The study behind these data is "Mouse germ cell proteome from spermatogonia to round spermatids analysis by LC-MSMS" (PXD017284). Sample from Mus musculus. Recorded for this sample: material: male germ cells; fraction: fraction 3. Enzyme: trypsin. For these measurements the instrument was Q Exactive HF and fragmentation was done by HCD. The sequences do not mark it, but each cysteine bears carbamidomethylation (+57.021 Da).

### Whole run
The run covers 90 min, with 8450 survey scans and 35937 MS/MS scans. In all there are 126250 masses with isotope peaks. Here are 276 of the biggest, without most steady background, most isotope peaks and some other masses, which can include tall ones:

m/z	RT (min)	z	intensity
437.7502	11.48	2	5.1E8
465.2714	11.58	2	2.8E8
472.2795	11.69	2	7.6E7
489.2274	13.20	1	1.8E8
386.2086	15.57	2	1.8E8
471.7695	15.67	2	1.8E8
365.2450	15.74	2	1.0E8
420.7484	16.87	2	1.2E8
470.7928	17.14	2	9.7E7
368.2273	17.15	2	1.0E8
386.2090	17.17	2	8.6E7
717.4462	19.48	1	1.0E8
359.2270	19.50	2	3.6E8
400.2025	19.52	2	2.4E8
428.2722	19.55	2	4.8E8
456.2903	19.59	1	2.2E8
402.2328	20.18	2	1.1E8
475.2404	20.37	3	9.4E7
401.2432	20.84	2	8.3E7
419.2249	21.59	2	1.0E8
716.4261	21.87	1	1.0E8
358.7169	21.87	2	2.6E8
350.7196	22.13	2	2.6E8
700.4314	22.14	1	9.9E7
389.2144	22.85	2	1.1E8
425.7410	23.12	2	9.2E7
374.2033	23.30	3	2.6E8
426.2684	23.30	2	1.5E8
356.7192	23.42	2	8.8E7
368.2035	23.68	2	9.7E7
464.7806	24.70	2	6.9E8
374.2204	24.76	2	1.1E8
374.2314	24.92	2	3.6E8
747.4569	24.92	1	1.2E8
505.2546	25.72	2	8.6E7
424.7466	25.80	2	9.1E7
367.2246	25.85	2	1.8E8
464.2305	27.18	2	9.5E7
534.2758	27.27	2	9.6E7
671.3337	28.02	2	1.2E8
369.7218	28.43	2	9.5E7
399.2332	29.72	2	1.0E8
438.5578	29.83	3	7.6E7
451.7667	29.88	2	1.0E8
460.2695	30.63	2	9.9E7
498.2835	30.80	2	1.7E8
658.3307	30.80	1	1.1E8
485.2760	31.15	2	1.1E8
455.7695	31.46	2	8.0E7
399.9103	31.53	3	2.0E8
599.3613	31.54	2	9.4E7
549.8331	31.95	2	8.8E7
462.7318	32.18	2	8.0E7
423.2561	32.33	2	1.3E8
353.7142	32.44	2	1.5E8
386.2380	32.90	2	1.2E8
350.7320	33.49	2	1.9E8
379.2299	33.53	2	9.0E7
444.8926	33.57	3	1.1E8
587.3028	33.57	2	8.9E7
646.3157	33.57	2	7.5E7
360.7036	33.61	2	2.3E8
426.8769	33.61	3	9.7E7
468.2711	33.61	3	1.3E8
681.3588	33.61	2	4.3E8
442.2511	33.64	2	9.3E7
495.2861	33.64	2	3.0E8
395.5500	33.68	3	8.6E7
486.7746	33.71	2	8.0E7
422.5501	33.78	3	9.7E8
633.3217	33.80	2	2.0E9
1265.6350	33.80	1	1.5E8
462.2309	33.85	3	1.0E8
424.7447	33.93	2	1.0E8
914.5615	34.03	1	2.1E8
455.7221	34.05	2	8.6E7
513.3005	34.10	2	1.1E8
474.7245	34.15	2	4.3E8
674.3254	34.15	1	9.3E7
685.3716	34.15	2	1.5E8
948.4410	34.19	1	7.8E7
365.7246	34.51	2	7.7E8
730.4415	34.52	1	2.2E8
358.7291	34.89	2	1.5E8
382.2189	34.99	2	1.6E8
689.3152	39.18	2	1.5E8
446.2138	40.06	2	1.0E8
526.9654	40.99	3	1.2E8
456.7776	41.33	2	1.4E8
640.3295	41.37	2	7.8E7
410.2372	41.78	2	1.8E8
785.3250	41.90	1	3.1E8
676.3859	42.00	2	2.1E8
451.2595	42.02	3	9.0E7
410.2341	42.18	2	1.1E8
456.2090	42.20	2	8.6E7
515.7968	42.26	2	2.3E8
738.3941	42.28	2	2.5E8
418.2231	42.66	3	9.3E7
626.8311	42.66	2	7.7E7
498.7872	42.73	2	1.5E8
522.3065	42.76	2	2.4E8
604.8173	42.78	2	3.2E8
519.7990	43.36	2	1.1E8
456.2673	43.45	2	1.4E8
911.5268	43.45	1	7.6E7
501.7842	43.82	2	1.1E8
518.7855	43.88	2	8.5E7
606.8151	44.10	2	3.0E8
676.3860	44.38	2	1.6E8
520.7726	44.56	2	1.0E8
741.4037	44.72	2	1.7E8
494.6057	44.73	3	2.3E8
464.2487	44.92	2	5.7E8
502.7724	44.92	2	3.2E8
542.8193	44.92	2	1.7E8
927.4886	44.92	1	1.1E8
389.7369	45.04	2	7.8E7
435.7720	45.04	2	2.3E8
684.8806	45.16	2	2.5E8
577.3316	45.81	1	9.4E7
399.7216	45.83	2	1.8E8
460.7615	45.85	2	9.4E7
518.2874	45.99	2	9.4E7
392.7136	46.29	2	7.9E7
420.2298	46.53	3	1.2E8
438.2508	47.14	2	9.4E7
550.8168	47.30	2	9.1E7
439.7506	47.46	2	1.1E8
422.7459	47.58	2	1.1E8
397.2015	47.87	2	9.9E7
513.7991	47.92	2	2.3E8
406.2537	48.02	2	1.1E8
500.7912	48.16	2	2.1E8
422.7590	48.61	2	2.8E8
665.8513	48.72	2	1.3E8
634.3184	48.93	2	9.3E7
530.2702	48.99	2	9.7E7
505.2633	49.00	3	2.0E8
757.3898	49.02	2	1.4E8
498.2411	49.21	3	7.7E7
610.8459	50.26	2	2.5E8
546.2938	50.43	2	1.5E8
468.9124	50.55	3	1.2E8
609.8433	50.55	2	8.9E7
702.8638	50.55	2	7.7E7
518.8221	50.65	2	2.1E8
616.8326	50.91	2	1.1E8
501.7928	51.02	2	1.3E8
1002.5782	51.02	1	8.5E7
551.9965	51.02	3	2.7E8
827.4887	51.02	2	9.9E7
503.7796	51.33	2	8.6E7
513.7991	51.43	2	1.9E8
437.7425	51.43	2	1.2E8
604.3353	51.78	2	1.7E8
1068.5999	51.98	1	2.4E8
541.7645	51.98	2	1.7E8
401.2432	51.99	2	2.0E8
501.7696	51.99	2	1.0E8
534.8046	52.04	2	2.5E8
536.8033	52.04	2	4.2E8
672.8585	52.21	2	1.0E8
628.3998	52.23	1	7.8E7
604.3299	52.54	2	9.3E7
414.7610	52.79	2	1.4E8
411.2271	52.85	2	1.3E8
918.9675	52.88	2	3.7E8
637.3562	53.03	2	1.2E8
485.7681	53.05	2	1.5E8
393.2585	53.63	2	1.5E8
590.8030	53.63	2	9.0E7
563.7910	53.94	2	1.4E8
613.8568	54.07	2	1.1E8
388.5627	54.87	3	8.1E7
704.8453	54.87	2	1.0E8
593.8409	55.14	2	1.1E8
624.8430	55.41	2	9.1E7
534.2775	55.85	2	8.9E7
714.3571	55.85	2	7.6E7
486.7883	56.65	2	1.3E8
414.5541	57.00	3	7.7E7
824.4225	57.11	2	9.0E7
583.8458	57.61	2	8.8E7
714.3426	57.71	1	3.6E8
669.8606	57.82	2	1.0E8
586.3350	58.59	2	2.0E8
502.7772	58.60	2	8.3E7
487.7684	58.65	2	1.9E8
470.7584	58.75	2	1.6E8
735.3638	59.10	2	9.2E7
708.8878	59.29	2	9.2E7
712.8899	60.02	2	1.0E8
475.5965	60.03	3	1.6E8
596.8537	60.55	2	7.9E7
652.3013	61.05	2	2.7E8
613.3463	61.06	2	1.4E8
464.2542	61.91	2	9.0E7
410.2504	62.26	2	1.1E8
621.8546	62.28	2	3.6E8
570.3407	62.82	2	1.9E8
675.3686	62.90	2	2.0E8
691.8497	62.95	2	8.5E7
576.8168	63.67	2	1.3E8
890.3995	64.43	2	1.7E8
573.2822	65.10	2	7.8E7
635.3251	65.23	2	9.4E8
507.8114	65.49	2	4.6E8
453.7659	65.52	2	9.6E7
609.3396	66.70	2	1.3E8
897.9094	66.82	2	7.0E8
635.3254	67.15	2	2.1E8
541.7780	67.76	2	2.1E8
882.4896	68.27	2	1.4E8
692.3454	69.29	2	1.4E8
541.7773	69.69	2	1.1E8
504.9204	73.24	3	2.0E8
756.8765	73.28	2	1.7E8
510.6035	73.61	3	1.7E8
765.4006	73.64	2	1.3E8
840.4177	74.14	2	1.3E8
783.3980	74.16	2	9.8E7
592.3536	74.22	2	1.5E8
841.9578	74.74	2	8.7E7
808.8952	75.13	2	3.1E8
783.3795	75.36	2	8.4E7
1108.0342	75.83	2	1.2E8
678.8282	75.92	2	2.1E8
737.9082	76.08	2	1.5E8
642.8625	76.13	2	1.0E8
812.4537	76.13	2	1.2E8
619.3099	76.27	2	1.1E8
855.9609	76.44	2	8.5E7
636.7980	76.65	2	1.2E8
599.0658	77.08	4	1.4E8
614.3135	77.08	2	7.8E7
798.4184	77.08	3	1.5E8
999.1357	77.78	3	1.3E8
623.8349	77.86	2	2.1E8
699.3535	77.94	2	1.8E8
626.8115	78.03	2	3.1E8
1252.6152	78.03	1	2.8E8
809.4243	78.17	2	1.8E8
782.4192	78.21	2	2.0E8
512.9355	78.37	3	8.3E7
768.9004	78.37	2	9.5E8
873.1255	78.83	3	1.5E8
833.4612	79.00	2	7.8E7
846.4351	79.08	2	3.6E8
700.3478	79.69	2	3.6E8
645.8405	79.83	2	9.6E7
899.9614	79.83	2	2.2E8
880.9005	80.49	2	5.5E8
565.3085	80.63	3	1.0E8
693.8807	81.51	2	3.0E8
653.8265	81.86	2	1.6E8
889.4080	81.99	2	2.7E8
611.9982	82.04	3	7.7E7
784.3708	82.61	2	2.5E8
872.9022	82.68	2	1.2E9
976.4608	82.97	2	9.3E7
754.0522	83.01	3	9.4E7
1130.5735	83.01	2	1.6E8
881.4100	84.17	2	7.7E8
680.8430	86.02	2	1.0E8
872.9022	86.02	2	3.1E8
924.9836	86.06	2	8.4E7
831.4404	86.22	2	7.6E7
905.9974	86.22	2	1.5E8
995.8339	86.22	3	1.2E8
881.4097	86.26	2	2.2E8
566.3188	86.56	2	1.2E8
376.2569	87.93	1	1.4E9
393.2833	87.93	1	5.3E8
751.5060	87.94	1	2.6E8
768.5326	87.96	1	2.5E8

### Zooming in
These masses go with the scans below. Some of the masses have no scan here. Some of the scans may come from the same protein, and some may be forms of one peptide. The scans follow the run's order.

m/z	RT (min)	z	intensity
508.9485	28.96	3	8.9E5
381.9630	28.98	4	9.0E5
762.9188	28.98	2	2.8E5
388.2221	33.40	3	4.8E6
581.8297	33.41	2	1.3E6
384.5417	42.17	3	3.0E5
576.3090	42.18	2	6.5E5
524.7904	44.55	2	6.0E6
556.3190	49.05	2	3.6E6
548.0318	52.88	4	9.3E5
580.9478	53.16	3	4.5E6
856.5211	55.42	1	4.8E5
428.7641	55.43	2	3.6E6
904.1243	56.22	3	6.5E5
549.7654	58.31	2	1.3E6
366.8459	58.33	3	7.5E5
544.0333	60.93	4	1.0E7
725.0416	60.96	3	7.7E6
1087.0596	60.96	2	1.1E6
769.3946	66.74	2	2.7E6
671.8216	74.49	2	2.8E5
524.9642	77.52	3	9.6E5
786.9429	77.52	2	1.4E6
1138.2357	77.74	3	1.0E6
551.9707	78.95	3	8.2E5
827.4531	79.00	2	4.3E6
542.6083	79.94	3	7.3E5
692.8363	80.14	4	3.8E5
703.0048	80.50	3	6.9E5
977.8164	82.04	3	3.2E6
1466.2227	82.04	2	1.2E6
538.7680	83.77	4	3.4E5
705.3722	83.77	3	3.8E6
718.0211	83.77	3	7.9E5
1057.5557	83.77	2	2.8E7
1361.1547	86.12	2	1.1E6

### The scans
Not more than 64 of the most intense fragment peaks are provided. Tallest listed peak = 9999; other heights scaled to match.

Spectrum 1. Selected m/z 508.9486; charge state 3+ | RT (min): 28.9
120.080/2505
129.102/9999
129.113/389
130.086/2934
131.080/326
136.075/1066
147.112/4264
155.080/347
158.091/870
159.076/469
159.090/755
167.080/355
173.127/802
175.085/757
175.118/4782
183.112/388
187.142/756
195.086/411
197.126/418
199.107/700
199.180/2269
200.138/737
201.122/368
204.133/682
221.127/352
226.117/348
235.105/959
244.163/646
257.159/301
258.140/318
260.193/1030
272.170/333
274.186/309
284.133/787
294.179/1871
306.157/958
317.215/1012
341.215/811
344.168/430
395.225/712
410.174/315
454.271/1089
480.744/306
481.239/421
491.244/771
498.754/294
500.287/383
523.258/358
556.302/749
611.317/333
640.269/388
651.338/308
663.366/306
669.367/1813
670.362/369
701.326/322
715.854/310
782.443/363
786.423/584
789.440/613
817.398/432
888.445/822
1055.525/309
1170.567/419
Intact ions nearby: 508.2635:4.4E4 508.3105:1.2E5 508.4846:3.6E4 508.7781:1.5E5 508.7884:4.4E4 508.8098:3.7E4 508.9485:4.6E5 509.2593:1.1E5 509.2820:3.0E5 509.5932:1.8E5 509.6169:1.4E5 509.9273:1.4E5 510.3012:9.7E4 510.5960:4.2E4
Proposed peptides:
1) ILKDGDTLSQHGIK: almost certain
Source protein: Ubiquilin-4 (Ubqln4, Q99NB8)
Labelled peaks: 129.10 is y1-H2O, 130.09 is y1-NH3, 147.11 is y1, 199.18 is a2, 260.19 is y2, 317.22 is y3, 410.17 is int(SQHG), 454.27 is y4, 491.24 is y9-NH3^2, 651.34 is y6-H2O, 669.37 is y6, 782.44 is y7, 1055.53 is y10, 1170.57 is y11

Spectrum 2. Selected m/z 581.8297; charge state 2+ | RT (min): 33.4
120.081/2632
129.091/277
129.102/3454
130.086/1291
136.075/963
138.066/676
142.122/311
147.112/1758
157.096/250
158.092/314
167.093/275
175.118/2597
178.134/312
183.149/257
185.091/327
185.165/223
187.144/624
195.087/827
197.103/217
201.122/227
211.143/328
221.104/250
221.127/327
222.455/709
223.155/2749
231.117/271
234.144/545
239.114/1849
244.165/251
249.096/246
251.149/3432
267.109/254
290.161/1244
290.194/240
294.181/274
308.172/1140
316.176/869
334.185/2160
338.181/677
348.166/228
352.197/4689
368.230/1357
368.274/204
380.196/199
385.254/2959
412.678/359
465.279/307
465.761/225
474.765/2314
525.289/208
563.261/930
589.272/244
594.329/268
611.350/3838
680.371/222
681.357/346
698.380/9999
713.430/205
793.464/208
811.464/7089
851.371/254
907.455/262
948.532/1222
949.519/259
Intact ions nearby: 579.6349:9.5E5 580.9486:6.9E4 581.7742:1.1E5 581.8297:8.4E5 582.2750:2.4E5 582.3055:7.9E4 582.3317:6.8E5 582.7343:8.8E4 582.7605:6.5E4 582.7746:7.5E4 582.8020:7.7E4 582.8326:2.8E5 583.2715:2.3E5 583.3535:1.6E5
Proposed peptides:
1) LTHLSPEPLR: almost certain
Source protein: Preferentially expressed antigen in melanoma-like protein 1 (Pramel1, Q99MW3)
Labelled peaks: 157.10 is int(SP-CO), 158.09 is y1-NH3, 175.12 is y1, 183.15 is int(PL-CO), 185.09 is int(SP), 187.14 is a2, 201.12 is int(LS), 211.14 is int(PL), 221.10 is int(TH-H2O), 223.16 is int(HL-CO), 239.11 is int(TH), 251.15 is int(HL), 334.19 is b3-H2O, 338.18 is int(HLS), 352.20 is b3, 368.23 is y3-NH3, 385.25 is y3, 465.28 is b4, 465.76 is y8-H2O^2, 474.77 is y8^2, 525.29 is y9^2, 611.35 is y5, 680.37 is y6-H2O, 681.36 is y6-NH3, 698.38 is y6, 811.46 is y7, 948.53 is y8

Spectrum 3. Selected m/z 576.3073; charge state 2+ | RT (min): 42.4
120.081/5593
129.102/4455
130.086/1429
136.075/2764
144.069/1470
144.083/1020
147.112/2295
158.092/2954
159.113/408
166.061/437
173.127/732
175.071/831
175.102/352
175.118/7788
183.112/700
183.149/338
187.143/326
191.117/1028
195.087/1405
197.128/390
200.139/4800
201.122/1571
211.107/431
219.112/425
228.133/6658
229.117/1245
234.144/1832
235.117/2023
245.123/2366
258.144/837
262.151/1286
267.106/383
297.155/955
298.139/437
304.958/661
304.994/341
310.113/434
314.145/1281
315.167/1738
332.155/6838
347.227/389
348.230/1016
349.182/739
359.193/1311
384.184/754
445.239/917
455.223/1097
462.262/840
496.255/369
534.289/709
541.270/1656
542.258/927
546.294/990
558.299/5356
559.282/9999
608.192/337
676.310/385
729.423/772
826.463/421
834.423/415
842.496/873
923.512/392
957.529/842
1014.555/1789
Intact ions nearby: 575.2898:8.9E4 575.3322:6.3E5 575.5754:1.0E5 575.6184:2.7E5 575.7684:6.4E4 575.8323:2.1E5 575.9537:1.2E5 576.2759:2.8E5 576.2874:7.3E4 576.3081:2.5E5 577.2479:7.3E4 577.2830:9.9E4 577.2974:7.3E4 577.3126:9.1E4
Proposed peptides:
1) HGDLSSLGPLR: almost certain
Source protein: DNA-dependent protein kinase catalytic subunit (Prkdc, P97313)
Labelled peaks: 158.09 is y1-NH3, 175.12 is y1, 195.09 is b2, 310.11 is b3, 384.18 is b8^2, 729.42 is y7, 842.50 is y8, 957.53 is y9, 1014.56 is y10

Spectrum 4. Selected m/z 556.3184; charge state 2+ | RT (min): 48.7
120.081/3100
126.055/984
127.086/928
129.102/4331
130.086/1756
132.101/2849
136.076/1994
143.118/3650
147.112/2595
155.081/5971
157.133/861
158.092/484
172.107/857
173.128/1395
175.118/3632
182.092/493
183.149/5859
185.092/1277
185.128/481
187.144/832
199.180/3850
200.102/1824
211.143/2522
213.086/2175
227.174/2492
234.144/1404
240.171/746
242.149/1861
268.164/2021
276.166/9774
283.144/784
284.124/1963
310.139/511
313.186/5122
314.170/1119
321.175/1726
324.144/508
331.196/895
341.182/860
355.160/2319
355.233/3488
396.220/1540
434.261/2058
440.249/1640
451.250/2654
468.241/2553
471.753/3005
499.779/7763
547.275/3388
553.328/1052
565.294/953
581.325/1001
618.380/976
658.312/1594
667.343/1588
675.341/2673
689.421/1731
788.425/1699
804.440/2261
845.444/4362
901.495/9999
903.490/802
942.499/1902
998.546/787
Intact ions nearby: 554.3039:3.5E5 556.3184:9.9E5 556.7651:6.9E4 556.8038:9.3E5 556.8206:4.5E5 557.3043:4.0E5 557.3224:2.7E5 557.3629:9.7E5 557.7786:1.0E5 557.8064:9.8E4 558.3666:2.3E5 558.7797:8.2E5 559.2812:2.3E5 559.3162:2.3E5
Proposed peptides:
1) LPPDAALLSSK: almost certain
Source protein: TBC1 domain family member 10A (Tbc1d10a, P58802)
Labelled peaks: 129.10 is y1-H2O, 130.09 is y1-NH3, 147.11 is y1, 183.15 is a2, 211.14 is b2, 234.14 is y2, 284.12 is int(PDA), 310.14 is int(PPD), 321.18 is y3, 355.16 is int(PDAA), 434.26 is y4, 451.25 is y9^2, 468.24 is int(PDAAL), 499.78 is y10^2, 565.29 is b6, 581.33 is int(PDAALL), 618.38 is y6, 689.42 is y7, 804.44 is y8, 901.50 is y9, 998.55 is y10
Probable co-eluting peptide: GIPGLQGVDTR/2 at m/z 556.80, with 175.12 is y1, 268.16 is b3, 276.17 is y2, 675.34 is y6, 788.43 is y7, 845.44 is y8, 942.50 is y9

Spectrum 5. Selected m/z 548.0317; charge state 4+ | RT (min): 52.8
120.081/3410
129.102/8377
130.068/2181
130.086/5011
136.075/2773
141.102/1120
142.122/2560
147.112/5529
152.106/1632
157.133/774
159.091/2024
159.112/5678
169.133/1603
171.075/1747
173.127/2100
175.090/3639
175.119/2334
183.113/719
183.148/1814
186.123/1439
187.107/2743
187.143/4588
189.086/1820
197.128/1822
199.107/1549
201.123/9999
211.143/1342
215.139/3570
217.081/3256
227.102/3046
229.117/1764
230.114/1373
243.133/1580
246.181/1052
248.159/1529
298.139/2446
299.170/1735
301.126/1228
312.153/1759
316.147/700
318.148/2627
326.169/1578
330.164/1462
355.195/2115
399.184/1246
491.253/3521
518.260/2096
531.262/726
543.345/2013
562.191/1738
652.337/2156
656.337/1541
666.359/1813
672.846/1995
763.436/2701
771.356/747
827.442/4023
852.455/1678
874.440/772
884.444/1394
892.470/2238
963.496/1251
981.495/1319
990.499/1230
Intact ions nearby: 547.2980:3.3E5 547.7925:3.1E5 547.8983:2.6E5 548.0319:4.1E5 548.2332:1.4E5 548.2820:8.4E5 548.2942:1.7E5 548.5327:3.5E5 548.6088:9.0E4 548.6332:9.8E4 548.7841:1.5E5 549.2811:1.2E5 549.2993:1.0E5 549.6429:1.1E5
Proposed peptides:
1) LTDISVTDPEKYPHM(ox)LSVK: highly likely
Source protein: U6 snRNA-associated Sm-like protein LSm2 (Lsm2, O35900)
Labelled peaks: 129.10 is y1-H2O, 130.09 is y1-NH3, 136.08 is Imm-Y, 147.11 is y1, 187.14 is a2, 197.13 is b2-H2O, 215.14 is b2, 246.18 is y2, 298.14 is int(DIS-H2O), 312.15 is b3-H2O, 316.15 is int(DIS), 330.16 is b3, 355.20 is int(PEK), 518.26 is int(PEKY), 672.85 is y11^2, 827.44 is y7, 990.50 is y8

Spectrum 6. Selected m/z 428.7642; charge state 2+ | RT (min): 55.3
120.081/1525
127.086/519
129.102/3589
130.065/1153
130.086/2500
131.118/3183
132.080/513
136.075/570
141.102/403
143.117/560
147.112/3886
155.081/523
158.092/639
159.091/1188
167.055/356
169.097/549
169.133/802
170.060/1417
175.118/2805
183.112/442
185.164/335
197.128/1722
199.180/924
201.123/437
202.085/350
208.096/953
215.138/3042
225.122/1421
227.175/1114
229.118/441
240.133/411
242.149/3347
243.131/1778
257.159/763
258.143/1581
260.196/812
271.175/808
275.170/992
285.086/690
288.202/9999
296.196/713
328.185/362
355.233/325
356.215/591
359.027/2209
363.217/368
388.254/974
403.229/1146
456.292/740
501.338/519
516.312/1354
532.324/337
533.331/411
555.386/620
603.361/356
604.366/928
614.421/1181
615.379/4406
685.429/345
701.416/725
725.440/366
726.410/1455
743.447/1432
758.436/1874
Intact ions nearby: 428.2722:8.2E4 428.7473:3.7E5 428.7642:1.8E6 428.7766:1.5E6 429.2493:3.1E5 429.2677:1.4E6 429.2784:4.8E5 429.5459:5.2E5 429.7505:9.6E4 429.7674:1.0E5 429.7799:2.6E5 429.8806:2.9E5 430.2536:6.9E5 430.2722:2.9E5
Proposed peptides:
1) LQVLDLR: almost certain
Source protein: Preferentially expressed antigen in melanoma-like protein 1 (Pramel1, Q99MW3)
Labelled peaks: 158.09 is y1-NH3, 175.12 is y1, 225.12 is b2-NH3, 242.15 is b2, 271.18 is y2-NH3, 288.20 is y2, 328.19 is int(VLD), 363.22 is y6-H2O^2, 403.23 is y3, 516.31 is y4, 615.38 is y5, 726.41 is y6-NH3

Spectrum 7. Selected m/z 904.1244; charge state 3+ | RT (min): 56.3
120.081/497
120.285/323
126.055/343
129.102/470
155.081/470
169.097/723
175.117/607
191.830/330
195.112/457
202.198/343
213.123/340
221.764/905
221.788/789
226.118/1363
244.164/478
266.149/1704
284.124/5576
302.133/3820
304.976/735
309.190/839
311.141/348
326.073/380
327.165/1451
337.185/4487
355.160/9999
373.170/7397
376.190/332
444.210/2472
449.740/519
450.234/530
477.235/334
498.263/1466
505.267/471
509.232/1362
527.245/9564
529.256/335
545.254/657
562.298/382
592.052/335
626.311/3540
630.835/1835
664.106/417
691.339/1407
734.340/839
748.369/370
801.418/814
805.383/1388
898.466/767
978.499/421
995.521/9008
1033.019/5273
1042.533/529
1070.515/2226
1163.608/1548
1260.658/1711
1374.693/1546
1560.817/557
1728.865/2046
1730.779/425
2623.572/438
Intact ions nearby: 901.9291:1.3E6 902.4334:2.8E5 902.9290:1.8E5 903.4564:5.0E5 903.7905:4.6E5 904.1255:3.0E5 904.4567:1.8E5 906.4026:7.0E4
Proposed peptides: no peptide assigned

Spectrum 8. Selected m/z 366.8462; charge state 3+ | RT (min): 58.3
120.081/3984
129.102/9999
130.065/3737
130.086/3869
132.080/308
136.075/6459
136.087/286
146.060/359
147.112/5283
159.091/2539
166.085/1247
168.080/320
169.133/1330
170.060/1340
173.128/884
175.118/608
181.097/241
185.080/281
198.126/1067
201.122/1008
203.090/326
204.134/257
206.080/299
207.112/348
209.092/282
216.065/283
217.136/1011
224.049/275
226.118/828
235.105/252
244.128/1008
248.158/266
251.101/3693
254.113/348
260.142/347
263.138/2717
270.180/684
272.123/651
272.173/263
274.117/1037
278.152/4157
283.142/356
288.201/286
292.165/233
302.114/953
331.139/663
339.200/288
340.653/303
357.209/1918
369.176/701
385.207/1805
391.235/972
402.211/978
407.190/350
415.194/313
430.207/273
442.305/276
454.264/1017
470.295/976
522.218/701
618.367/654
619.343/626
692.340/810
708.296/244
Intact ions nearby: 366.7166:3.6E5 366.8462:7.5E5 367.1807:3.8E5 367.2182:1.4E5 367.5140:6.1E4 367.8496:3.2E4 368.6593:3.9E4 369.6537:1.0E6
Proposed peptides:
1) DYKDWLMK: almost certain
Source protein: DNA-dependent protein kinase catalytic subunit (Prkdc, P97313)
Labelled peaks: 129.10 is y1-H2O, 130.09 is y1-NH3, 136.08 is Imm-Y, 147.11 is y1, 159.09 is Imm-W, 251.10 is a2, 260.14 is y2-H2O, 278.15 is y2, 391.24 is y3, 402.21 is y6-NH3^2, 407.19 is b3, 415.19 is int(DWL), 430.21 is int(KDW), 522.22 is b4, 692.34 is y5, 708.30 is b5

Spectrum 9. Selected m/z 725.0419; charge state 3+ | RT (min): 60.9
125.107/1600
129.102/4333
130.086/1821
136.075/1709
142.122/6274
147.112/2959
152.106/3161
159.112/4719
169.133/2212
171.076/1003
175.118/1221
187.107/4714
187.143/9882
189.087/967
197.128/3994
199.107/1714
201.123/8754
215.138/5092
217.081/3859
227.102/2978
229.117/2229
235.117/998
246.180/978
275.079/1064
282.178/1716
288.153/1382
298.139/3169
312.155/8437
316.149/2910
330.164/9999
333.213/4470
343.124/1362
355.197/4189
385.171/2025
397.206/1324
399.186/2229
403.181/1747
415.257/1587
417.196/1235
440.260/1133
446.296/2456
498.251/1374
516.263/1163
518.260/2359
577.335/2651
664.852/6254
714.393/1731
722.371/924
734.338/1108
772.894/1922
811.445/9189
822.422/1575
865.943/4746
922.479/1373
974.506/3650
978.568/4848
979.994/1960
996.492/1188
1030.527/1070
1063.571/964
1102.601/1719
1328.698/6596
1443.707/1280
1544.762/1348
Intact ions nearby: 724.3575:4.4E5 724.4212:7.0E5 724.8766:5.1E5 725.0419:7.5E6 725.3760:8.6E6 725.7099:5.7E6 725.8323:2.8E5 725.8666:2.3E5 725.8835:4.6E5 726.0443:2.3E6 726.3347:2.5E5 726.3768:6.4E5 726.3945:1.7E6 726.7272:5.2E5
Relative to scan 5, this peptide measures about 15.99 Da lighter. Shared peaks include scan 5's b2, b3, y1 and y2. Moved by the same mass, divided by the ion's charge: scan 5's y7 to 811.45, y8 to 974.51, y11^2 to 664.85.
Proposed peptides:
1) LTDISVTDPEKYPHMLSVK: almost certain
Source protein: U6 snRNA-associated Sm-like protein LSm2 (Lsm2, O35900)
Labelled peaks: 129.10 is y1-H2O, 130.09 is y1-NH3, 136.08 is Imm-Y, 147.11 is y1, 159.11 is int(SV-CO), 187.11 is int(SV), 187.14 is a2, 189.09 is int(TD-CO), 197.13 is b2-H2O, 199.11 is int(PE-CO), 201.12 is int(IS), 215.14 is b2, 217.08 is int(TD), 227.10 is int(PE), 229.12 is int(DI), 235.12 is int(PH), 246.18 is y2, 288.15 is int(SVT), 298.14 is int(DIS-H2O), 312.16 is b3-H2O, 316.15 is int(DIS), 330.16 is b3, 333.21 is y3, 355.20 is int(PEK), 403.18 is int(SVTD), 417.20 is int(TDIS), 446.30 is y4, 518.26 is int(PEKY), 577.34 is y5, 664.85 is y11^2, 714.39 is y6, 722.37 is y12^2, 772.89 is y13^2, 811.45 is y7, 822.42 is y14^2, 865.94 is y15^2, 922.48 is y16^2, 974.51 is y8, 979.99 is y17^2, 1030.53 is y18^2, 1102.60 is y9, 1328.70 is y11, 1544.76 is y13

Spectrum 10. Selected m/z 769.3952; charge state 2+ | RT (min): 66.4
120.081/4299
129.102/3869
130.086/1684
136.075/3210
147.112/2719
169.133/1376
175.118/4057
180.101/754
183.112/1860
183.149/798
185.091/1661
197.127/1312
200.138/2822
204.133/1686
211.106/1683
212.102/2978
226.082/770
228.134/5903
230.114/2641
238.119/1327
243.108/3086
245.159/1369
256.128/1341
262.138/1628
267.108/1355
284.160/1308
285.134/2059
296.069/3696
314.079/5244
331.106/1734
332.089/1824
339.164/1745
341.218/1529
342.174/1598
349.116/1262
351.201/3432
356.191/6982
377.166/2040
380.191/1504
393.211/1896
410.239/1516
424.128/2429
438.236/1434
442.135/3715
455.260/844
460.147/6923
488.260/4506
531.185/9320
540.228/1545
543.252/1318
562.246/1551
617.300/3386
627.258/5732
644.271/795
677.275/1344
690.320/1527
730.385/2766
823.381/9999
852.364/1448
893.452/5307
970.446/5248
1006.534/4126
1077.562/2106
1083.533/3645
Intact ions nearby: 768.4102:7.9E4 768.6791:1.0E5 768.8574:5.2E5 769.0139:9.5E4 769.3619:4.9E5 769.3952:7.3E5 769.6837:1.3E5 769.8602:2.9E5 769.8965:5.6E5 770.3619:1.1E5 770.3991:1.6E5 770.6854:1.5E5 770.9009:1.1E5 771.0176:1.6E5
Proposed peptides:
1) LNQVIFPVSYN(deam)DK: almost certain
Source protein: N-alpha-acetyltransferase 50 (Naa50, Q6PGB6)
Labelled peaks: 120.08 is Imm-F, 129.10 is y1-H2O, 130.09 is y1-NH3, 136.08 is Imm-Y, 147.11 is y1, 200.14 is a2, 211.11 is b2-NH3, 228.13 is b2, 262.14 is y2, 284.16 is int(PVS), 339.16 is b3-NH3, 341.22 is int(QVI), 342.17 is int(NQV), 356.19 is b3, 377.17 is y3, 438.24 is b4-NH3, 455.26 is b4, 540.23 is y4, 562.25 is int(PVSYN(deam)), 627.26 is y5, 677.28 is int(PVSYN(deam)D), 823.38 is y7, 970.45 is y8, 1083.53 is y9

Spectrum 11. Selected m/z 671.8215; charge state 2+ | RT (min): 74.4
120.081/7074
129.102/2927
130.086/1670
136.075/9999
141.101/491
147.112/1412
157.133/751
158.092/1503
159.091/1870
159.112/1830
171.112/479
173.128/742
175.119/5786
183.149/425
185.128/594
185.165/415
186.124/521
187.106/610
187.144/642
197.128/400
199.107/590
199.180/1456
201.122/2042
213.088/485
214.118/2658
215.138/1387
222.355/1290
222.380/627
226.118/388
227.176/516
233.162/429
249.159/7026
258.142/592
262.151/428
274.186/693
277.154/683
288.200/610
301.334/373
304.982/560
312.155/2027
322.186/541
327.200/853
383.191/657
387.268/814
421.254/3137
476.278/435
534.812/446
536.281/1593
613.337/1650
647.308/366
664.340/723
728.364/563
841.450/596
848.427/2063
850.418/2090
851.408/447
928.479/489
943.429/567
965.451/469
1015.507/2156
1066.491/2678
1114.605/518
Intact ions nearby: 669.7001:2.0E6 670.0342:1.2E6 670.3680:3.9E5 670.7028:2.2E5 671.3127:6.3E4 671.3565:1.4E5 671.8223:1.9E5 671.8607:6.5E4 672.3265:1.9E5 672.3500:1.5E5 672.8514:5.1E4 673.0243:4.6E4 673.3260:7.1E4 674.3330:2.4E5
Proposed peptides:
1) YITDWQN(deam)VFR: almost certain
Source protein: Programmed cell death protein 6 (Pdcd6, P12815)
Labelled peaks: 120.08 is Imm-F, 136.08 is Imm-Y, 158.09 is y1-NH3, 159.09 is Imm-W, 175.12 is y1, 187.14 is int(IT-CO), 197.13 is int(IT-H2O), 215.14 is int(IT), 249.16 is a2, 277.15 is b2, 322.19 is y2, 421.25 is y3, 536.28 is y4, 647.31 is y5-NH3, 664.34 is y5, 850.42 is y6, 965.45 is y7, 1066.49 is y8

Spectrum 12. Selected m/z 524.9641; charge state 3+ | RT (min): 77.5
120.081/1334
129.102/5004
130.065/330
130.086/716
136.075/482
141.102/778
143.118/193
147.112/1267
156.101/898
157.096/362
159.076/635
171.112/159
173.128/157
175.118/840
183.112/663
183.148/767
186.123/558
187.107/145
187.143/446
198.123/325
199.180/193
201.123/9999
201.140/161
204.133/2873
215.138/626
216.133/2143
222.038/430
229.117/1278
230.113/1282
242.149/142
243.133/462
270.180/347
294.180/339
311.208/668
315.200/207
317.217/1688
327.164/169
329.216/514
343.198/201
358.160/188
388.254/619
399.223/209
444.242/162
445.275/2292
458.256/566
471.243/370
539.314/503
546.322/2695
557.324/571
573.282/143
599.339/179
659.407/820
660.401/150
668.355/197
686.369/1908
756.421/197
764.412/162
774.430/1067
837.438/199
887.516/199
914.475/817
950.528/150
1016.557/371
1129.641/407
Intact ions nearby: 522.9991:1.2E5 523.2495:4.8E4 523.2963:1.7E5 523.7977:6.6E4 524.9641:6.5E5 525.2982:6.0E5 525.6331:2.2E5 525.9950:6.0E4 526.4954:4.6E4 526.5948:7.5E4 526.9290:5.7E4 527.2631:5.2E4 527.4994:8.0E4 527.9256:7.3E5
Proposed peptides:
1) DISKLEIDLTGALGK: almost certain
Source protein: Tetratricopeptide repeat protein 27 (Ttc27, Q8CD92)
Labelled peaks: 129.10 is y1-H2O, 130.09 is y1-NH3, 143.12 is int(LG-CO), 147.11 is y1, 159.08 is int(TG), 171.11 is int(LG), 186.12 is y2-H2O, 187.11 is y2-NH3, 187.14 is int(LT-CO), 198.12 is int(SK-H2O), 201.12 is a2, 204.13 is y2, 215.14 is int(LT), 216.13 is int(SK), 229.12 is b2, 230.11 is int(TGA), 242.15 is int(GAL), 243.13 is int(LE), 311.21 is int(ISK-H2O), 317.22 is y3, 329.22 is int(ISK), 343.20 is int(LTGA), 358.16 is int(EID), 388.25 is y4, 444.24 is b4, 445.28 is y5, 458.26 is int(SKLE), 471.24 is int(LEID), 539.31 is b5-H2O, 546.32 is y6, 557.32 is b5, 659.41 is y7, 668.36 is b6-H2O, 686.37 is b6, 756.42 is y8-H2O, 774.43 is y8, 887.52 is y9, 914.48 is b8, 1016.56 is y10, 1129.64 is y11

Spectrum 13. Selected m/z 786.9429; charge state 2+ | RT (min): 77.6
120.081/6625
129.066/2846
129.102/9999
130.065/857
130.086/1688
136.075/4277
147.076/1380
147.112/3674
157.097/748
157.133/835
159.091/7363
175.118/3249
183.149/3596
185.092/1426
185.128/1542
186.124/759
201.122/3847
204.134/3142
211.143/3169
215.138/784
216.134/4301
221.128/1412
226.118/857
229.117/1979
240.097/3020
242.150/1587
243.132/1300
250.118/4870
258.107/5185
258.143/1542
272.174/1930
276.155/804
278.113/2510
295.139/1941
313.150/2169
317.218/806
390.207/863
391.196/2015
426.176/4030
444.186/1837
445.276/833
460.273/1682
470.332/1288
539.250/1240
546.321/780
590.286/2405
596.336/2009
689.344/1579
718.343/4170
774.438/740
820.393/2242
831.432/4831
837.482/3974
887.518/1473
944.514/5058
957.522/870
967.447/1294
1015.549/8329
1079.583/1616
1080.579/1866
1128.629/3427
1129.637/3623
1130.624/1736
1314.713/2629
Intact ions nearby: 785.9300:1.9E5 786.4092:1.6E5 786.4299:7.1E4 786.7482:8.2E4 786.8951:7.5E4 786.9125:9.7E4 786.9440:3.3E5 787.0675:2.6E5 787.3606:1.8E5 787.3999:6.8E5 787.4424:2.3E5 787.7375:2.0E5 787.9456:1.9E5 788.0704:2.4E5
Same neutral mass as scan 12, in a different charge state and at about the same time. Recurring here: scan 12's y1, y2, y3, y5, y6, y8, y9 and y11.
Proposed peptides:
1) DISKLEIDLTGALGK: almost certain
Source protein: Tetratricopeptide repeat protein 27 (Ttc27, Q8CD92)
Labelled peaks: 129.10 is y1-H2O, 130.09 is y1-NH3, 147.11 is y1, 186.12 is y2-H2O, 201.12 is a2, 204.13 is y2, 229.12 is b2, 317.22 is y3, 445.28 is y5, 546.32 is y6, 774.44 is y8, 887.52 is y9, 1129.64 is y11

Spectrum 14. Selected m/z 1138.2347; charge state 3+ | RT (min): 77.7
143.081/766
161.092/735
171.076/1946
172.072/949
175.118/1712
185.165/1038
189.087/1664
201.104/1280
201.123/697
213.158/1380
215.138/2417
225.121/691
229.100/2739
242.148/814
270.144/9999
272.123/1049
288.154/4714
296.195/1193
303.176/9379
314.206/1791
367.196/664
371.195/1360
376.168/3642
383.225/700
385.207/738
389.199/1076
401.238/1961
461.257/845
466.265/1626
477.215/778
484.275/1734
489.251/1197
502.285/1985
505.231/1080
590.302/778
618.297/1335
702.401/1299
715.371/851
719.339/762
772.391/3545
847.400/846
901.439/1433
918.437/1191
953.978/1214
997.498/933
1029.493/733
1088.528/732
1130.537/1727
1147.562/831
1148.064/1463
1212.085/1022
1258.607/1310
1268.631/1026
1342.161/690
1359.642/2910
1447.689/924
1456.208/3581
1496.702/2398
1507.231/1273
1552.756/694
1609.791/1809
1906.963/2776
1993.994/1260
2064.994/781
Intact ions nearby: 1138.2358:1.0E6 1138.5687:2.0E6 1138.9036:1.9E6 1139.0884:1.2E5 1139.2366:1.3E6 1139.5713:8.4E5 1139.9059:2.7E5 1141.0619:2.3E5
Proposed peptides:
1) STVLTPMFIETQASPSILHTQTQEGPLSDQR: almost certain
Source protein: DNA-dependent protein kinase catalytic subunit (Prkdc, P97313)
Labelled peaks: 161.09 is a2, 171.08 is b2-H2O, 175.12 is y1, 185.17 is int(VL-CO), 189.09 is b2, 201.10 is int(PM-CO), 201.12 is int(TV), 213.16 is int(VL), 215.14 is int(LT), 229.10 is int(PM), 270.14 is b3-H2O, 272.12 is int(SPS), 288.15 is b3, 296.20 is int(TVL-H2O), 303.18 is y2, 314.21 is int(TVL), 376.17 is int(PMF), 383.23 is b4-H2O, 385.21 is int(SPSI), 401.24 is b4, 477.22 is int(TPMF), 484.28 is b5-H2O, 489.25 is int(PMFI), 502.29 is b5, 505.23 is y4, 618.30 is int(PMFIE), 715.37 is y6, 719.34 is int(PMFIET), 772.39 is y7, 901.44 is y8, 953.98 is y17^2, 997.50 is y18^2, 1029.49 is y9, 1088.53 is y20-NH3^2, 1130.54 is y10, 1147.56 is y21^2, 1148.06 is y21^2 isotope, 1212.09 is y22^2, 1258.61 is y11, 1268.63 is y23^2, 1342.16 is y24^2, 1359.64 is y12, 1447.69 is y26-NH3^2, 1456.21 is y26^2, 1496.70 is y13, 1609.79 is y14, 1906.96 is y17, 1993.99 is y18

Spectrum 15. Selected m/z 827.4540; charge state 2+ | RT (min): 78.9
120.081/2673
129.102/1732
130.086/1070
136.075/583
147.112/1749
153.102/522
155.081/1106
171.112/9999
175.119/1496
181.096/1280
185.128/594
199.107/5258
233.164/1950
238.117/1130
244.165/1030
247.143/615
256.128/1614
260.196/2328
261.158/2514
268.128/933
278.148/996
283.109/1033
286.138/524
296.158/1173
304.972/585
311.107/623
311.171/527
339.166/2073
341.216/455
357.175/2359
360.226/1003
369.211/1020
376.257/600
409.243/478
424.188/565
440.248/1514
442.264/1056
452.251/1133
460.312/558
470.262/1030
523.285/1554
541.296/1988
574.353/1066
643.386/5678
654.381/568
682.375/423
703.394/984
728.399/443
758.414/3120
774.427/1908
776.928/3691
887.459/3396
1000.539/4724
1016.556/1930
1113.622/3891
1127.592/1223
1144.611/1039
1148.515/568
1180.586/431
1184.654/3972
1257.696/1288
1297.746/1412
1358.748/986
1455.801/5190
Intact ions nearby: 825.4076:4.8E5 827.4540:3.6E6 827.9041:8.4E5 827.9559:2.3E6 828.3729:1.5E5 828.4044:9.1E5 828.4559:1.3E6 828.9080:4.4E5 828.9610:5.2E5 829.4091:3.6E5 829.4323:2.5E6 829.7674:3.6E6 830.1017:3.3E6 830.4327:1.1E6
Proposed peptides:
1) TPPTLQELAENSLLK: almost certain
Source protein: Preferentially expressed antigen in melanoma-like protein 1 (Pramel1, Q99MW3)
Labelled peaks: 129.10 is y1-H2O, 130.09 is y1-NH3, 147.11 is y1, 171.11 is a2, 181.10 is b2-H2O, 199.11 is b2, 260.20 is y2, 278.15 is b3-H2O, 296.16 is b3, 409.24 is int(PPTL), 440.25 is int(PTLQ), 460.31 is y4, 574.35 is y5, 682.38 is int(PTLQEL), 703.39 is y6, 728.40 is y13^2, 774.43 is y7, 776.93 is y14^2, 1016.56 is y9, 1127.59 is y10-NH3, 1144.61 is y10, 1257.70 is y11, 1358.75 is y12, 1455.80 is y13

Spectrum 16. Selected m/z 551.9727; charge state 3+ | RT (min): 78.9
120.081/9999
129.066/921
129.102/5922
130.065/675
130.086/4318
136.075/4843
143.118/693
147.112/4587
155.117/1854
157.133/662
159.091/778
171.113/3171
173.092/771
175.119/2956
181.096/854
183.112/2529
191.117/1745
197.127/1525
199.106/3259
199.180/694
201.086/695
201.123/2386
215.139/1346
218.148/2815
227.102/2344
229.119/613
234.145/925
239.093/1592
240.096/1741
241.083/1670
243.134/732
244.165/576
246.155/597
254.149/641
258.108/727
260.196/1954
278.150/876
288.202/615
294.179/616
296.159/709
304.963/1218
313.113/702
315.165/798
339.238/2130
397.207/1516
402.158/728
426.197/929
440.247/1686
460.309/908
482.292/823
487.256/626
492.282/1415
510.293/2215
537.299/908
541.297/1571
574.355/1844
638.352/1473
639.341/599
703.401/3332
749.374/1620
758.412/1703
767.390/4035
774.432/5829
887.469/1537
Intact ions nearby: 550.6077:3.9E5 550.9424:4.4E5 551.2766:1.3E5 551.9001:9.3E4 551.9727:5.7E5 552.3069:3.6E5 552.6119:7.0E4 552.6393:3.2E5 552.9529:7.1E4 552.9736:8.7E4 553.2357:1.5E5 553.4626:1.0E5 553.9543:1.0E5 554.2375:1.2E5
The same neutral mass as scan 15, in a different charge state and at about the same time. Shared peaks include that scan's b2, b3, y1, y2, y4, y5, y6 and y7.
Proposed peptides:
1) TPPTLQELAENSLLK: almost certain
Source protein: Preferentially expressed antigen in melanoma-like protein 1 (Pramel1, Q99MW3)
Labelled peaks: 129.10 is y1-H2O, 130.09 is y1-NH3, 147.11 is y1, 171.11 is a2, 181.10 is b2-H2O, 199.11 is b2, 260.20 is y2, 278.15 is b3-H2O, 296.16 is b3, 315.17 is int(NSL), 397.21 is b4, 402.16 is int(AENS), 440.25 is int(PTLQ), 460.31 is y4, 492.28 is b5-H2O, 510.29 is b5, 537.30 is int(PPTLQ), 574.36 is y5, 638.35 is b6, 703.40 is y6, 749.37 is b7-H2O, 767.39 is b7, 774.43 is y7

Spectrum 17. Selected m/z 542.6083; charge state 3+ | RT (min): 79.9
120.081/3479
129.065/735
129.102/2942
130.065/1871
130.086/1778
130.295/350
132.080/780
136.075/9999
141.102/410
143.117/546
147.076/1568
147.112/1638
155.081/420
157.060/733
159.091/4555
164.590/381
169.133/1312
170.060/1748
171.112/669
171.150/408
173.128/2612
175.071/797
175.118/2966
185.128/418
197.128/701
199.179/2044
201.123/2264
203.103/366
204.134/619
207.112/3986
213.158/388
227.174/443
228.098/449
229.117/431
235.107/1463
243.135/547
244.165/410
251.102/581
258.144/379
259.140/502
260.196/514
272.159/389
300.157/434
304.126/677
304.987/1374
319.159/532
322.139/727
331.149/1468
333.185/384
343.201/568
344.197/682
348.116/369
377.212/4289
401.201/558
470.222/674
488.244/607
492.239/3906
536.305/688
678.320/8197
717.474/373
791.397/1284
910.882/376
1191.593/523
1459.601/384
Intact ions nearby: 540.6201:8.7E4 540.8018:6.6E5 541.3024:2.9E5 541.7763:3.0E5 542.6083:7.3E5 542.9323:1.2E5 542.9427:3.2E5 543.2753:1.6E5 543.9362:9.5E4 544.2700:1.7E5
Proposed peptides:
1) AYSLATDLIWDTTR: almost certain
Source protein: Ubiquitin carboxyl-terminal hydrolase 40 (Usp40, Q8BWR4)
Labelled peaks: 136.08 is Imm-Y, 159.09 is Imm-W, 173.13 is int(SL-CO), 175.12 is y1, 185.13 is int(LA), 199.18 is int(LI-CO), 201.12 is int(SL), 203.10 is int(TT), 207.11 is a2, 227.17 is int(LI), 229.12 is int(DL), 235.11 is b2, 251.10 is int(YS), 259.14 is y2-NH3, 272.16 is int(SLA), 304.13 is b3-H2O, 322.14 is b3, 331.15 is y5-NH3^2, 377.21 is y3, 401.20 is int(LATD), 488.24 is b5-H2O, 492.24 is y4, 678.32 is y5, 791.40 is y6, 1191.59 is y10

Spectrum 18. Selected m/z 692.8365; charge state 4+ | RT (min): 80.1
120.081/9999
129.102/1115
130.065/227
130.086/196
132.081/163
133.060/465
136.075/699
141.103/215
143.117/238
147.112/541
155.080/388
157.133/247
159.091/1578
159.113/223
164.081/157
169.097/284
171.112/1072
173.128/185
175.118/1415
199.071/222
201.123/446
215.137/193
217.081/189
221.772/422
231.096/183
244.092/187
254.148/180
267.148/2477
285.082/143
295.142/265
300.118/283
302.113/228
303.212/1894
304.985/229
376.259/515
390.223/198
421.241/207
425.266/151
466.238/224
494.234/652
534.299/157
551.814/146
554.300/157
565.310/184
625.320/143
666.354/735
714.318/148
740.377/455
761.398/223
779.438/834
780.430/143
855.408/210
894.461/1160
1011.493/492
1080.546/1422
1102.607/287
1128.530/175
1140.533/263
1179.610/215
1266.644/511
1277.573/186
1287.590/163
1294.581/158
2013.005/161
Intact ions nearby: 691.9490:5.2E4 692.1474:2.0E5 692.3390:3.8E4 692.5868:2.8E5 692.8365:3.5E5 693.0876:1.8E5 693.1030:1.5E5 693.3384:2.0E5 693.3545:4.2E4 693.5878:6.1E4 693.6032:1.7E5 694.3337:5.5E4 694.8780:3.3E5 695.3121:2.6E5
Proposed peptides:
1) FFN(deam)GALHPAVSETESVWDLTFDKR via the M+1 peak: highly likely
Source protein: Ubiquitin carboxyl-terminal hydrolase 40 (Usp40, Q8BWR4)
Labelled peaks: 120.08 is Imm-F, 141.10 is int(PA-CO), 143.12 is int(AV-CO), 159.09 is Imm-W, 169.10 is int(PA), 171.11 is int(AV), 175.12 is y1, 199.07 is int(SE-H2O), 215.14 is int(LT), 217.08 is int(SE), 231.10 is int(ET), 244.09 is int(N(deam)GA), 267.15 is a2, 295.14 is b2, 302.11 is int(WD), 303.21 is y2, 390.22 is y6^2, 565.31 is y4, 666.35 is y5, 779.44 is y6, 894.46 is y7, 1080.55 is y8, 1179.61 is y9, 1266.64 is y10

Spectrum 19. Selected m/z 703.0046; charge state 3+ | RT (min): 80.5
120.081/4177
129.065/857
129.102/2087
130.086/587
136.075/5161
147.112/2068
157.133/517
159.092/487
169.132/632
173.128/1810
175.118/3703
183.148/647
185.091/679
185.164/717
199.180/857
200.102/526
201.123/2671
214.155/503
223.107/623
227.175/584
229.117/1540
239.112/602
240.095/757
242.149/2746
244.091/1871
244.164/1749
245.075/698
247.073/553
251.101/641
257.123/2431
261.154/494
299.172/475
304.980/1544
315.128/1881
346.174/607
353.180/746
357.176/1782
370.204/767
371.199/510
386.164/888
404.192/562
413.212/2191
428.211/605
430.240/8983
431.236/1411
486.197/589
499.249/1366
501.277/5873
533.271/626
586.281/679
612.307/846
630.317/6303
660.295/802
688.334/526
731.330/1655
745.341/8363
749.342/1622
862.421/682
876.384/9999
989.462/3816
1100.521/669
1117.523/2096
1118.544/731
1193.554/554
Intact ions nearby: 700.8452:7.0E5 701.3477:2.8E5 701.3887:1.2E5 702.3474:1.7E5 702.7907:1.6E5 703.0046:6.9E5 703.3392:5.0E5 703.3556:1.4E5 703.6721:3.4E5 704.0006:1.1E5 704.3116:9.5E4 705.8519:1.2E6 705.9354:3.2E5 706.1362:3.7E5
Proposed peptides:
1) LDQAASYLQQLMDEAPSAR: almost certain
Source protein: Valine--tRNA ligase, mitochondrial (Vars2, Q3U2A8)
Labelled peaks: 136.08 is Imm-Y, 175.12 is y1, 185.09 is int(PS), 200.10 is int(QA), 201.12 is a2, 214.16 is int(LQ-CO), 223.11 is int(SY-CO), 229.12 is b2, 242.15 is int(LQ), 244.09 is int(DQ), 245.08 is int(DE), 247.07 is int(MD), 251.10 is int(SY), 257.12 is int(QQ), 315.13 is int(DQA), 357.18 is b3, 370.20 is int(LQQ), 386.16 is int(DQAA), 413.21 is y4-NH3, 428.21 is b4, 430.24 is y4, 499.25 is b5, 501.28 is y5, 533.27 is int(YLQQ), 586.28 is b6, 612.31 is y6-H2O, 630.32 is y6, 731.33 is b7-H2O, 745.34 is y7, 749.34 is b7, 862.42 is b8, 876.38 is y8, 989.46 is y9, 1100.52 is b10-H2O, 1117.52 is y10, 1118.54 is b10

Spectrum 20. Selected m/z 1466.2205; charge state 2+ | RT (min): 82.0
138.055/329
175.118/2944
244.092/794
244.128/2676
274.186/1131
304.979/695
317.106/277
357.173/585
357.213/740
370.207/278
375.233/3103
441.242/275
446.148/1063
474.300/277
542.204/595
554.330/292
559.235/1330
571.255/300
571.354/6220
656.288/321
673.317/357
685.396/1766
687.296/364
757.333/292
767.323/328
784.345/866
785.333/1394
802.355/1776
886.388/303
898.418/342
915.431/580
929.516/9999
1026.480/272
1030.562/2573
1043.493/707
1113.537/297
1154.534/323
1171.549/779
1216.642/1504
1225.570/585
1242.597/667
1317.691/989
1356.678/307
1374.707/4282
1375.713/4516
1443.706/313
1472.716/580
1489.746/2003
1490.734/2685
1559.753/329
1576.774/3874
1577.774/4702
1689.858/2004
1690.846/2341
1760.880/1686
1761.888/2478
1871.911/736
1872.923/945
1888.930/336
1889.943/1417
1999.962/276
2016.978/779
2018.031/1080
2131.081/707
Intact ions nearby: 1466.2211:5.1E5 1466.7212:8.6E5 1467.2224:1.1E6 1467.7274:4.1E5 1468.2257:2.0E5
Proposed peptides:
1) SGVISDNELQQALSN(deam)GTWTPFNPVTVR: almost certain
Source protein: Programmed cell death protein 6 (Pdcd6, P12815)
Labelled peaks: 175.12 is y1, 244.09 is int(NE), 244.13 is b3, 274.19 is y2, 317.11 is int(SDN), 357.17 is int(NEL), 357.21 is b4, 370.21 is int(LQQ), 375.23 is y3, 441.24 is int(LQQA), 446.15 is int(SDNE), 474.30 is y4, 554.33 is y5-NH3, 571.35 is y5, 656.29 is b7-NH3, 673.32 is b7, 685.40 is y6, 784.35 is b8-H2O, 785.33 is b8-NH3, 802.36 is b8, 898.42 is b9-NH3, 915.43 is b9, 929.52 is y8, 1026.48 is b10-NH3, 1030.56 is y9, 1043.49 is b10, 1154.53 is b11-NH3, 1171.55 is b11, 1216.64 is y10, 1225.57 is b12-NH3, 1242.60 is b12, 1317.69 is y11, 1374.71 is y12, 1375.71 is y12 isotope, 1472.72 is y13-NH3, 1489.75 is y13, 1559.75 is y14-NH3, 1576.77 is y14, 1577.77 is y14 isotope, 1689.86 is y15, 1760.88 is y16, 1761.89 is y16 isotope, 1871.91 is y17-NH3, 1872.92 is y17-NH3 isotope, 1888.93 is y17, 1999.96 is y18-NH3, 2016.98 is y18

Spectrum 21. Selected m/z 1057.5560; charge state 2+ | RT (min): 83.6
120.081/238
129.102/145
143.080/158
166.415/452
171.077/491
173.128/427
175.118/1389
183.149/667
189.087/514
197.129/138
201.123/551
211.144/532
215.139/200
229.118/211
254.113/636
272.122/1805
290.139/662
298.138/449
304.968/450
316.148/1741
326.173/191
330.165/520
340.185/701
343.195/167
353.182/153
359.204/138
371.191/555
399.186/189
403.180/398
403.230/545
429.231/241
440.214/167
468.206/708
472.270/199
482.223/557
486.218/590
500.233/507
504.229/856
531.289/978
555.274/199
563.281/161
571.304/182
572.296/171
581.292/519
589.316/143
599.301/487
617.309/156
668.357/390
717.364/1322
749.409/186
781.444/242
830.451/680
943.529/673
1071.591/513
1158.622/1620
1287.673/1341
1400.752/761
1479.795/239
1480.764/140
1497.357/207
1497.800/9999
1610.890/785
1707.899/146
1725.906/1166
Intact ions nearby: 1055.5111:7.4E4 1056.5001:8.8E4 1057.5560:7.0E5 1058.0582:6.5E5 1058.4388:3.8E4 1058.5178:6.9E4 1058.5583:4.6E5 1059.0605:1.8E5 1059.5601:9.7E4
Proposed peptides:
1) TSTVDLPIESQLLWQLDR: almost certain
Source protein: Heat shock 70 kDa protein 4 (Hspa4, Q571M2)
Labelled peaks: 171.08 is b2-H2O, 173.13 is int(TV-CO), 175.12 is y1, 183.15 is int(LP-CO), 189.09 is b2, 201.12 is int(TV), 211.14 is int(LP), 229.12 is int(DL), 272.12 is b3-H2O, 298.14 is int(TVD-H2O), 316.15 is int(TVD), 326.17 is int(DLP), 330.17 is int(IES), 340.19 is int(PIE), 371.19 is b4-H2O, 403.18 is int(STVD), 403.23 is y3, 429.23 is int(TVDL), 486.22 is b5-H2O, 504.23 is b5, 531.29 is y4, 555.27 is int(PIESQ), 571.30 is y9-NH3^2, 589.32 is a6, 599.30 is b6-H2O, 617.31 is b6, 668.36 is int(PIESQL), 717.36 is y5, 749.41 is y12^2, 830.45 is y6, 943.53 is y7, 1071.59 is y8, 1158.62 is y9, 1287.67 is y10, 1400.75 is y11, 1479.80 is y12-H2O, 1480.76 is y12-NH3, 1497.80 is y12, 1610.89 is y13, 1707.90 is y14-H2O, 1725.91 is y14

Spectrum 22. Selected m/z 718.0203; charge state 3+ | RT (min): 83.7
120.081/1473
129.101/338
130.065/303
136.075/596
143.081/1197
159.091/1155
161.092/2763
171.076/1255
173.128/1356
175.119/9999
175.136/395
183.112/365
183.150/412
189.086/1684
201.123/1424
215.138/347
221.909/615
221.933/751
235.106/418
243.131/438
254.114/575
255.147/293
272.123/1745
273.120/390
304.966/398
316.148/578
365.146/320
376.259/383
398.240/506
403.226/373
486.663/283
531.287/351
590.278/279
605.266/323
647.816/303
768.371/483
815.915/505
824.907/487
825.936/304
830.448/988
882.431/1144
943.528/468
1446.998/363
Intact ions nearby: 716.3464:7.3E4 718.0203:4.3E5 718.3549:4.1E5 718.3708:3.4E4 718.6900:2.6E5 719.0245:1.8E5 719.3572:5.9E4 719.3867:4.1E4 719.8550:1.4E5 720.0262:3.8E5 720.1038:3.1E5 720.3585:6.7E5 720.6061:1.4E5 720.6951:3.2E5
Compared with scan 21, this peptide measures about 37.94 Da heavier. Shared peaks include scan 21's b2, y1, y3, y4, y6 and y7. Shifted by that mass, divided by the ion's charge: scan 21's y12^2 to 768.37.
Proposed peptides:
1) TSTVDLPIESQLLWQLDR, carrying a calcium ion in place of two protons (+37.947 Da) at an undetermined site: highly likely
Source protein: Heat shock 70 kDa protein 4 (Hspa4, Q571M2)
Labelled peaks: 159.09 is Imm-W, 161.09 is a2, 171.08 is b2-H2O, 173.13 is int(TV-CO), 175.12 is y1, 183.11 is int(TV-H2O), 189.09 is b2, 201.12 is int(TV), 272.12 is b3-H2O, 273.12 is y2-NH3, 316.15 is int(TVD), 403.23 is y3, 531.29 is y4, 768.37 is y12^2, 815.92 is y13-H2O^2, 824.91 is y13^2, 830.45 is y6, 882.43 is y14^2, 943.53 is y7

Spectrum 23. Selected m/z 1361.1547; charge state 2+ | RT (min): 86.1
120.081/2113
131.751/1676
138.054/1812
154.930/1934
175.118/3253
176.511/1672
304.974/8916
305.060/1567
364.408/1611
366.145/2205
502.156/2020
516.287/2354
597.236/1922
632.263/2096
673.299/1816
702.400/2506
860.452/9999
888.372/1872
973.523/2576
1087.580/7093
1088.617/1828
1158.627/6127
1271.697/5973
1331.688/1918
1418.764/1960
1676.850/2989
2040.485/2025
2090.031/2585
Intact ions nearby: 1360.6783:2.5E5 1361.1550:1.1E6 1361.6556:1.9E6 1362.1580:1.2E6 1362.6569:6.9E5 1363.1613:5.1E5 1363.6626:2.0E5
Proposed peptides:
1) MGSENLN(deam)GQLEEFLANIGTSVQNVR: highly likely
2) MGSENLNGQ(deam)LEEFLANIGTSVQNVR: less likely
Source protein: DCC-interacting protein 13-alpha (Appl1, Q8K3H0)
Labelled peaks, taking the likeliest candidate: 120.08 is Imm-F, 175.12 is y1, 502.16 is b5-NH3, 516.29 is y4, 632.26 is b6, 860.45 is y8, 973.52 is y9, 1087.58 is y10, 1158.63 is y11, 1271.70 is y12, 1418.76 is y13, 1676.85 is y15, 2090.03 is y19

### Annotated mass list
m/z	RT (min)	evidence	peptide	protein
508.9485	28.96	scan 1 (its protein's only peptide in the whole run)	ILKDGDTLSQHGIK	Ubqln4 (rests on one peptide)
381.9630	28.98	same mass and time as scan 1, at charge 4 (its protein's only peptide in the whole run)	ILKDGDTLSQHGIK	Ubqln4 (rests on one peptide)
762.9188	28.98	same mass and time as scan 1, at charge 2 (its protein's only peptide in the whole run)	ILKDGDTLSQHGIK	Ubqln4 (rests on one peptide)
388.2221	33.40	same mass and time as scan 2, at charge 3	LTHLSPEPLR	Pramel1
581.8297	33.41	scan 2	LTHLSPEPLR	Pramel1
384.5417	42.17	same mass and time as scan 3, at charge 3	HGDLSSLGPLR	Prkdc
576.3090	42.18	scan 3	HGDLSSLGPLR	Prkdc
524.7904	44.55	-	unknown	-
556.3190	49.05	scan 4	LPPDAALLSSK	Tbc1d10a
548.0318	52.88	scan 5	LTDISVTDPEKYPHM(ox)LSVK	Lsm2
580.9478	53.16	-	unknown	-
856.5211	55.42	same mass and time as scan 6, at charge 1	LQVLDLR	Pramel1
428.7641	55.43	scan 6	LQVLDLR	Pramel1
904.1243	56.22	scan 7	unknown	-
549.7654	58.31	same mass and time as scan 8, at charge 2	DYKDWLMK	Prkdc
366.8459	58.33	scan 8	DYKDWLMK	Prkdc
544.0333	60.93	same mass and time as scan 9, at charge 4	LTDISVTDPEKYPHMLSVK	Lsm2
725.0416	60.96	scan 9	LTDISVTDPEKYPHMLSVK	Lsm2
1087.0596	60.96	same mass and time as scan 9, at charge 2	LTDISVTDPEKYPHMLSVK	Lsm2
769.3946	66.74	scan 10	LNQVIFPVSYN(deam)DK	Naa50
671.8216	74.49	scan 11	YITDWQN(deam)VFR	Pdcd6
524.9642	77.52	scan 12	DISKLEIDLTGALGK	Ttc27
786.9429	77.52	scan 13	DISKLEIDLTGALGK	Ttc27
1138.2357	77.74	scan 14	STVLTPMFIETQASPSILHTQTQEGPLSDQR	Prkdc
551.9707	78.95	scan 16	TPPTLQELAENSLLK	Pramel1
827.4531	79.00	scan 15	TPPTLQELAENSLLK	Pramel1
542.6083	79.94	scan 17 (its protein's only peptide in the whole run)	AYSLATDLIWDTTR	Usp40 (rests on one peptide)
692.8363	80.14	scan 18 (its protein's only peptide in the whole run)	FFN(deam)GALHPAVSETESVWDLTFDKR via the M+1 peak	Usp40 (rests on one peptide)
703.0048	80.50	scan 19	LDQAASYLQQLMDEAPSAR	Vars2
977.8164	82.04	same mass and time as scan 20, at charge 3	SGVISDNELQQALSN(deam)GTWTPFNPVTVR	Pdcd6
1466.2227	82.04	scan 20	SGVISDNELQQALSN(deam)GTWTPFNPVTVR	Pdcd6
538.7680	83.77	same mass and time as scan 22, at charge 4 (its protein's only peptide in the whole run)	TSTVDLPIESQLLWQLDR with a calcium ion in place of two protons (+37.947 Da); the site is not settled	Hspa4 (rests on one peptide)
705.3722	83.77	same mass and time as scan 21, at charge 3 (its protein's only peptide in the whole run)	TSTVDLPIESQLLWQLDR	Hspa4 (rests on one peptide)
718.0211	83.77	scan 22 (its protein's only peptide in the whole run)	TSTVDLPIESQLLWQLDR and a calcium ion in place of two protons (+37.947 Da), position not fixed by the fragments	Hspa4 (rests on one peptide)
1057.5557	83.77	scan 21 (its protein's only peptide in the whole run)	TSTVDLPIESQLLWQLDR	Hspa4 (rests on one peptide)
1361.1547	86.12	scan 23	MGSENLN(deam)GQLEEFLANIGTSVQNVR	Appl1

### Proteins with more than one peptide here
- Scans 2, 6, 15 and 16: 3 peptides of Preferentially expressed antigen in melanoma-like protein 1 (Pramel1, Q99MW3). These scans cover residues 5-19, 102-108 and 330-339 of its 458 residues.
- Scans 3, 8 and 14: 3 peptides of DNA-dependent protein kinase catalytic subunit (Prkdc, P97313). These scans cover residues 2595-2625, 3149-3159 and 3838-3845 of its 4128 residues.
- Scans 11 and 20: 2 peptides of Programmed cell death protein 6 (Pdcd6, P12815). These scans cover residues 40-66 and 91-100 of its 191 residues.
- Scans 17 and 18: 2 peptides of Ubiquitin carboxyl-terminal hydrolase 40 (Usp40, Q8BWR4). These scans cover residues 539-562 and 1082-1095 of its 1235 residues.